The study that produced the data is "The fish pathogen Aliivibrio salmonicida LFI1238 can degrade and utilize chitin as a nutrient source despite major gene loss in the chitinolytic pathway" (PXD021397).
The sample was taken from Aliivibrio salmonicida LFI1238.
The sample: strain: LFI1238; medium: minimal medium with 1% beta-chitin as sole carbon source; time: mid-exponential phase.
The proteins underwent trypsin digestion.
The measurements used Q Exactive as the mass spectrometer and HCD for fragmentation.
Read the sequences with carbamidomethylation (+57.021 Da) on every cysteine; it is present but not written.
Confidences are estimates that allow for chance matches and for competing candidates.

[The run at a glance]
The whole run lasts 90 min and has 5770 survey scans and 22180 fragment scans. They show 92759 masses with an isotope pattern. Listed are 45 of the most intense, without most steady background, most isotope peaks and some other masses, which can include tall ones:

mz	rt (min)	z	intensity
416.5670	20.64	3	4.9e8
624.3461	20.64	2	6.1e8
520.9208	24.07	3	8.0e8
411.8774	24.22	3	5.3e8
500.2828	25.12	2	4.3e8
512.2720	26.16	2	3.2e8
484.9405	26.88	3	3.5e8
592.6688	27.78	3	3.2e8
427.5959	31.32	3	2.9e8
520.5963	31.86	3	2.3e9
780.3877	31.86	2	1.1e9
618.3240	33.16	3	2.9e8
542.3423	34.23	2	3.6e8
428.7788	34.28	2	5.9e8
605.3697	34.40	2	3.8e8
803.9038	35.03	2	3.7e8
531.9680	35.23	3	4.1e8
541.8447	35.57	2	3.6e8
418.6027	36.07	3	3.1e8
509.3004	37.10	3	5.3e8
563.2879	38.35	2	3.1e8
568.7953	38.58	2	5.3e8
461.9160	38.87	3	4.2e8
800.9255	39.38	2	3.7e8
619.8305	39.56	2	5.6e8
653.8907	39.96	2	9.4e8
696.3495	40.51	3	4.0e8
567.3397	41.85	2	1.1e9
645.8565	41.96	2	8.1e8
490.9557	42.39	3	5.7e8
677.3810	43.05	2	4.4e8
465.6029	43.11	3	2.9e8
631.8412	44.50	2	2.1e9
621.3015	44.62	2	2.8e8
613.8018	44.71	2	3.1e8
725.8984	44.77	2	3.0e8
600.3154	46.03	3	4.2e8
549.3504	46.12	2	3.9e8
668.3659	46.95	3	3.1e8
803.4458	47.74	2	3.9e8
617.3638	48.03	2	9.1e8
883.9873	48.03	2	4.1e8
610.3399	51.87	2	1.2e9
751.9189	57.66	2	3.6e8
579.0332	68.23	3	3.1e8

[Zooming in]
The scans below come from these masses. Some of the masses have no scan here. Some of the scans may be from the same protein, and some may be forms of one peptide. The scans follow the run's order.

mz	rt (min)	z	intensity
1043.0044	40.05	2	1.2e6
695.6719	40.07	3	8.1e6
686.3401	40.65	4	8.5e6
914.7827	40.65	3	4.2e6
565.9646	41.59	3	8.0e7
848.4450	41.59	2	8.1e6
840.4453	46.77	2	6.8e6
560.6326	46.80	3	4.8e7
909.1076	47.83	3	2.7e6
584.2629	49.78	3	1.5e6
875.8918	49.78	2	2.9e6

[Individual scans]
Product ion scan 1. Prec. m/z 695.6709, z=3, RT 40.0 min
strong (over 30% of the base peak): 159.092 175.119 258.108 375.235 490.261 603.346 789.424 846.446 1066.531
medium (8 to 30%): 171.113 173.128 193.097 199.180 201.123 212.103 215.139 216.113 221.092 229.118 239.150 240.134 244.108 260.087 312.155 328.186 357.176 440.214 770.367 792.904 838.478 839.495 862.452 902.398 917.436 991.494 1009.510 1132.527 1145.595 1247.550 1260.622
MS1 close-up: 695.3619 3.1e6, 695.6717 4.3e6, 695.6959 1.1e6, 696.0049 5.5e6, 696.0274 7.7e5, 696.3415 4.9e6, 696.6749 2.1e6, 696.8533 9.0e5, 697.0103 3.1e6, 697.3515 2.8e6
Ranked matches:
  QKEQFSDGVGYGWIDSLR: 90%
Source protein: asparagine synthase (glutamine-hydrolyzing) (asnB, B6EHL2)
Identified fragments: 846.45 is y7; 603.35 is y5; 1066.53 is y9; 375.24 is y3; 490.26 is y4; 175.12 is y1; 159.09 is imm(W); 789.42 is y6; 193.10 is int. GY-CO; 244.11 is int. GW; 201.12 is int. SL; 1009.51 is y8; 240.13 is b2-NH3; 229.12 is int. ID; 173.13 is int. SL-CO; 216.11 is int. GW-CO; 991.49 is y8-H2O; 221.09 is int. GY; 260.09 is int. SDG; 902.40 is b8-H2O; 239.15 is b2-H2O
Looks chimeric with: GAEVIGISIDSQFSHNAWR (3+, m/z 696.35): 258.11 is b3; 357.18 is b4; 770.37 is y6; 917.44 is y7; 1132.53 is y9; 1247.55 is y10

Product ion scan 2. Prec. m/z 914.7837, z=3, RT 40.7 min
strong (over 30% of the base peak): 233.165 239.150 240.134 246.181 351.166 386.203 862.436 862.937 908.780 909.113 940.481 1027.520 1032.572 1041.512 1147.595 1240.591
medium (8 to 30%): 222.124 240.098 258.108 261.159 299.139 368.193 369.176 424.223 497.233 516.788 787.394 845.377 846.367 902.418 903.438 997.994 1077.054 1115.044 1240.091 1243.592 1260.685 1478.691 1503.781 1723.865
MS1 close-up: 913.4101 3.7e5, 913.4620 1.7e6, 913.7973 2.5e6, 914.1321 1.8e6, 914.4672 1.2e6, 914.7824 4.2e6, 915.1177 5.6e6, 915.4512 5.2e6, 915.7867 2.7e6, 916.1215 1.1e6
Compared with scan 1, this peptide measures about 657.34 Da heavier. Moved by the same mass: that scan's y3 to 1032.57 (y9 here), y4 to 1147.60 (y10 here), y5 to 1260.69 (y11 here), y7 to 1503.78 (y13 here), y9 to 1723.87 (y15 here).
Ranked matches:
  QKEQFSDGVGYGWIDSLRETAEVK: 99%
Source protein: asparagine synthase (glutamine-hydrolyzing) (asnB, B6EHL2)
Identified fragments: 246.18 is y2; 239.15 is b2-H2O; 909.11 is precursor-NH3^3; 240.13 is b2-NH3; 940.48 is y17^2; 386.20 is b3; 1147.60 is y10; 862.94 is y15^2 13C; 1041.51 is y19^2; 908.78 is precursor-H2O^3; 1032.57 is y9; 862.44 is y15^2; 369.18 is b3-NH3; 1260.69 is y11; 1503.78 is y13; 1115.04 is y20^2; 1723.87 is y15; 258.11 is int. EQ; 516.79 is y9^2; 1243.59 is y22^2; 497.23 is b4-NH3; 240.10 is int. EQ-H2O; 368.19 is b3-H2O; 997.99 is y18^2; 845.38 is b7-H2O; 846.37 is b7-NH3

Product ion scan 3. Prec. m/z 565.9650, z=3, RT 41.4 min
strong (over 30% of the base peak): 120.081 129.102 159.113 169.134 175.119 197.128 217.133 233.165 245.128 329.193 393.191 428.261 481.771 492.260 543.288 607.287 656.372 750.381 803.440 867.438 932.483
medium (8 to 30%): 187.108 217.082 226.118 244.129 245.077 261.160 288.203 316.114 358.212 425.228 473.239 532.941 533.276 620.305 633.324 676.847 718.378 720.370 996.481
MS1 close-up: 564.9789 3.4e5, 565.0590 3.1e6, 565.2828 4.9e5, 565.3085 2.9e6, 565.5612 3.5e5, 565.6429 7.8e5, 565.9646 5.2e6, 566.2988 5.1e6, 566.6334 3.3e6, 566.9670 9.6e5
Ranked matches:
  VPFLDKEFIDVAM[Oxidation]R: 99%
Source protein: asparagine synthase (glutamine-hydrolyzing) (asnB, B6EHL2)
Identified fragments: 543.29 is y5-CH4SO; 607.29 is y5; 120.08 is imm(F); 428.26 is y4-CH4SO; 492.26 is y4; 803.44 is y7-CH4SO; 393.19 is y3; 175.12 is y1; 169.13 is a2; 329.19 is y3-CH4SO; 656.37 is y6-CH4SO; 750.38 is y12^2; 932.48 is y8-CH4SO; 867.44 is y7; 197.13 is b2; 720.37 is y6; 473.24 is int. PFLD; 718.38 is y12-CH4SO^2; 533.28 is y13^3 13C; 676.85 is y11^2; 996.48 is y8; 358.21 is int. PFL; 532.94 is y13^3; 620.31 is y10^2

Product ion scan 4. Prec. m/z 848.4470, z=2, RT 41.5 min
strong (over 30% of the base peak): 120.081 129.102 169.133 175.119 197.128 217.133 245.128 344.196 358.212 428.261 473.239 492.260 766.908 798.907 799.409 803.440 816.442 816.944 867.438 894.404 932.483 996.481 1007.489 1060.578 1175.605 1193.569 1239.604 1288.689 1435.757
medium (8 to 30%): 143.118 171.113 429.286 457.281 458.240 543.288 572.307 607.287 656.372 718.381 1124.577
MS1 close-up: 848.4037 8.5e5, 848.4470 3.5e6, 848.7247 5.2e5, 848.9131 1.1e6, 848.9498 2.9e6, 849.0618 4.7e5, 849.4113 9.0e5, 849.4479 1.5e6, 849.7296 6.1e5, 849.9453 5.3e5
The same neutral mass as scan 3, at another charge and at about the same time. Shared peaks include that scan's b2, y1, y4, y5, y7 and y8.
Ranked matches:
  VPFLDKEFIDVAM[Oxidation]R: 99%
Source protein: asparagine synthase (glutamine-hydrolyzing) (asnB, B6EHL2)
Identified fragments: 816.94 is precursor-CH4SO^2 13C; 197.13 is b2; 816.44 is precursor-CH4SO^2; 428.26 is y4-CH4SO; 120.08 is imm(F); 766.91 is y13-CH4SO^2; 932.48 is y8-CH4SO; 1175.61 is y10-CH4SO; 473.24 is int. PFLD; 803.44 is y7-CH4SO; 344.20 is b3; 169.13 is a2; 1060.58 is y9-CH4SO; 358.21 is int. PFL; 799.41 is y13^2 13C; 492.26 is y4; 798.91 is y13^2; 175.12 is y1; 996.48 is y8; 867.44 is y7; 1288.69 is y11-CH4SO; 1239.60 is y10; 1435.76 is y12-CH4SO; 572.31 is b5; 1124.58 is y9; 543.29 is y5-CH4SO; 656.37 is y6-CH4SO; 457.28 is b4; 429.29 is a4; 607.29 is y5

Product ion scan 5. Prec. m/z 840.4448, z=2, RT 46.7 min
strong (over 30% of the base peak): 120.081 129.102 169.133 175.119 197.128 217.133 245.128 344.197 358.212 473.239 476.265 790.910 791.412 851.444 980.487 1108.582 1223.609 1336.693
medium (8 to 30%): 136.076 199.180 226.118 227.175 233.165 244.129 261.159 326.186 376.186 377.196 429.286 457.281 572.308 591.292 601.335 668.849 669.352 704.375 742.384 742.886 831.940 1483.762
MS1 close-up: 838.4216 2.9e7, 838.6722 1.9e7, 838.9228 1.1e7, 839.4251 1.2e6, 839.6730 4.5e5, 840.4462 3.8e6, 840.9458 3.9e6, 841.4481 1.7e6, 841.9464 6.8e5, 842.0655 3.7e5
Relative to scan 3, this peptide measures about 16.00 Da lighter. Shared peaks include scan 3's b2 and y1. Shifted by that mass: that scan's y3 to 377.20, y4 to 476.27, y5 to 591.29, y6 to 704.38, y7 to 851.44.
Ranked matches:
  VPFLDKEFIDVAMR: 99%
Source protein: asparagine synthase (glutamine-hydrolyzing) (asnB, B6EHL2)
Identified fragments: 476.27 is y4; 245.13 is int. PF; 197.13 is b2; 851.44 is y7; 980.49 is y8; 120.08 is imm(F); 217.13 is int. PF-CO; 1223.61 is y10; 791.41 is y13^2 13C; 790.91 is y13^2; 169.13 is a2; 1108.58 is y9; 473.24 is int. PFLD; 175.12 is y1; 358.21 is int. PFL; 344.20 is b3; 1336.69 is y11; 704.38 is y6; 1483.76 is y12; 591.29 is y5; 233.17 is int. FL-CO; 377.20 is y3; 261.16 is int. FL; 572.31 is b5; 429.29 is a4; 326.19 is b3-H2O; 244.13 is int. DK; 457.28 is b4; 742.89 is y12^2 13C; 742.38 is y12^2; 376.19 is int. FLD; 669.35 is y11^2 13C; 668.85 is y11^2; 601.34 is int. PFLDK

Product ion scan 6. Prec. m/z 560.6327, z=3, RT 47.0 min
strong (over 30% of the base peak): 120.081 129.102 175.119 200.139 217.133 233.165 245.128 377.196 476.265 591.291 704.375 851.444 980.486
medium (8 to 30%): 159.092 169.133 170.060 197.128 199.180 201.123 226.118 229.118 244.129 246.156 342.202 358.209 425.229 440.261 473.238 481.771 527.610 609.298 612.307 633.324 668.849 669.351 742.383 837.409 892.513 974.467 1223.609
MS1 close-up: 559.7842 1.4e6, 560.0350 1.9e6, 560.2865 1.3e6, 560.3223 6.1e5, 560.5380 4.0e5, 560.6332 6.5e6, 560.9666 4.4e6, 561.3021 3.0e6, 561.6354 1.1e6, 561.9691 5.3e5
The same neutral mass as scan 5, at another charge and at about the same time. The peaks in common include that scan's y4, y5, y6, y7, y8, y10, y11^2 and y12^2.
Ranked matches:
  VPFLDKEFIDVAMR: 99%
Source protein: asparagine synthase (glutamine-hydrolyzing) (asnB, B6EHL2)
Identified fragments: 591.29 is y5; 217.13 is int. PF-CO; 476.27 is y4; 120.08 is imm(F); 851.44 is y7; 245.13 is int. PF; 980.49 is y8; 377.20 is y3; 175.12 is y1; 704.38 is y6; 358.21 is int. PFL; 742.38 is y12^2; 169.13 is a2; 197.13 is b2; 244.13 is int. DK; 229.12 is int. LD; 669.35 is y11^2 13C; 473.24 is int. PFLD; 612.31 is y10^2; 1223.61 is y10; 201.12 is int. LD-CO; 527.61 is y13^3; 668.85 is y11^2

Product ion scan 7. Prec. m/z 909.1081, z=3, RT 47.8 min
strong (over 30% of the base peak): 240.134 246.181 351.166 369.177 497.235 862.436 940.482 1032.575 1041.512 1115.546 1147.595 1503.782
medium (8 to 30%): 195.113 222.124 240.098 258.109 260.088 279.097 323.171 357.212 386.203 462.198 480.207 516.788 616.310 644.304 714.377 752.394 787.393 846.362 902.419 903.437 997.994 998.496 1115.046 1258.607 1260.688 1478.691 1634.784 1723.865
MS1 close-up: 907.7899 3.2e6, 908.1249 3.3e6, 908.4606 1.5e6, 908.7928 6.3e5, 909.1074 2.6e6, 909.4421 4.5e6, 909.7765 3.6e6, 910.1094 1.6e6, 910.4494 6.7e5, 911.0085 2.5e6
Compared with scan 2, this peptide measures about 17.03 Da lighter. Shared peaks include that scan's y11, y13, y15, y15^2, y17^2, y18^2, y19^2 and y20^2. Moved by the same mass: that scan's b3 to 369.18.
Ranked matches:
  [Gln->pyro-Glu]-QKEQFSDGVGYGWIDSLRETAEVK: 99%
Source protein: asparagine synthase (glutamine-hydrolyzing) (asnB, B6EHL2)
Identified fragments: 246.18 is y2; 351.17 is b3-H2O; 240.13 is b2; 862.44 is y15^2; 940.48 is y17^2; 1041.51 is y19^2; 369.18 is b3; 1115.55 is y20^2 13C; 1147.60 is y10; 497.24 is b4; 1032.58 is y9; 1503.78 is y13; 222.12 is b2-H2O; 1115.05 is y20^2; 1260.69 is y11; 998.50 is y18^2 13C; 752.39 is y13^2; 516.79 is y9^2; 386.20 is int. KEQ; 644.30 is b5; 846.36 is b7; 240.10 is int. EQ-H2O; 258.11 is int. EQ; 616.31 is a5; 1723.87 is y15; 997.99 is y18^2; 480.21 is b4-NH3; 903.44 is precursor-NH3^3; 260.09 is int. SDG; 357.21 is y3-H2O

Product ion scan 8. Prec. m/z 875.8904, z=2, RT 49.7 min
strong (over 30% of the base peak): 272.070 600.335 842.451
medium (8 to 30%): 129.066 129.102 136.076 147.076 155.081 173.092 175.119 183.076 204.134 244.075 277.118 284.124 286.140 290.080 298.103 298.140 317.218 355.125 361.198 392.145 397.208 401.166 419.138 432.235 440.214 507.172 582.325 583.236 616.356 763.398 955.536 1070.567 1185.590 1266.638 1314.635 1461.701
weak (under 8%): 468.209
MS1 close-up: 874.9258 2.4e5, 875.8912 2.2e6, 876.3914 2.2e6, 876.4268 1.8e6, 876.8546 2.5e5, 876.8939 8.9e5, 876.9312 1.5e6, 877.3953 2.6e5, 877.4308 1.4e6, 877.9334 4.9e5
Ranked matches:
  ECFEDDLPEAIAWR: 99%
Source protein: asparagine synthase (glutamine-hydrolyzing) (asnB, B6EHL2)
Identified fragments: 842.45 is y7; 272.07 is b2-H2O; 432.24 is y3; 290.08 is b2; 175.12 is y1; 955.54 is y8; 419.14 is b3-H2O; 1185.59 is y10; 616.36 is y5; 1070.57 is y9; 298.14 is int. PEA; 361.20 is y2; 507.17 is int. FEDD; 1314.64 is y11; 392.15 is int. FED; 1461.70 is y12
Looks chimeric with: EADGLDFQLYPGELGK (2+, m/z 876.43): 204.13 is y2; 317.22 is y3; 600.34 is y6; 763.40 is y7; 1266.64 is y11

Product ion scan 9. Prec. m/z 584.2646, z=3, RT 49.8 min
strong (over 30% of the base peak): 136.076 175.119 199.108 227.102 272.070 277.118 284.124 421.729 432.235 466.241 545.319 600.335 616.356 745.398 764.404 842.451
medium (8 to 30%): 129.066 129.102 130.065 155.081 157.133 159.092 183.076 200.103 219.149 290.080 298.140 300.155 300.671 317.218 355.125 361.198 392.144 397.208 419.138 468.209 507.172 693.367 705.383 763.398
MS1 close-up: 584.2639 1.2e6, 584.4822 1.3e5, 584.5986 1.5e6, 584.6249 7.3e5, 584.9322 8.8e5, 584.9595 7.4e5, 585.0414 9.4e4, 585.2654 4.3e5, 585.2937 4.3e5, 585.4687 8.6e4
The same neutral mass as scan 8, at another charge and at about the same time. Shared peaks include that scan's b2, y1, y2, y3, y5 and y7.
Ranked matches:
  ECFEDDLPEAIAWR: 99%
Source protein: asparagine synthase (glutamine-hydrolyzing) (asnB, B6EHL2)
Identified fragments: 616.36 is y5; 842.45 is y7; 745.40 is y6; 175.12 is y1; 421.73 is y7^2; 432.24 is y3; 545.32 is y4; 272.07 is b2-H2O; 298.14 is int. PEA; 159.09 is imm(W); 419.14 is b3-H2O; 290.08 is b2; 507.17 is int. FEDD; 361.20 is y2; 392.14 is int. FED

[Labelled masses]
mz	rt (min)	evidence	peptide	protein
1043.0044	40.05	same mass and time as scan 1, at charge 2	QKEQFSDGVGYGWIDSLR	asnB
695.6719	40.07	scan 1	QKEQFSDGVGYGWIDSLR	asnB
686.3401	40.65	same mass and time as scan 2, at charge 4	QKEQFSDGVGYGWIDSLRETAEVK	asnB
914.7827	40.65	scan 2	QKEQFSDGVGYGWIDSLRETAEVK	asnB
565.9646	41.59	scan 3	VPFLDKEFIDVAM[Oxidation]R	asnB
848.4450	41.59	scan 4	VPFLDKEFIDVAM[Oxidation]R	asnB
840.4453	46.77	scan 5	VPFLDKEFIDVAMR	asnB
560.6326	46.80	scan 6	VPFLDKEFIDVAMR	asnB
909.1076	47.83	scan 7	[Gln->pyro-Glu]-QKEQFSDGVGYGWIDSLRETAEVK	asnB
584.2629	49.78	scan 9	ECFEDDLPEAIAWR	asnB
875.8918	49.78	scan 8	ECFEDDLPEAIAWR	asnB

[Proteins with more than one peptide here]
- Scans 1, 2, 3, 4, 5, 6, 7, 8 and 9: 4 peptides of asparagine synthase (glutamine-hydrolyzing) (asnB, B6EHL2). These scans cover residues 402-415 and 435-472 of its 555 residues.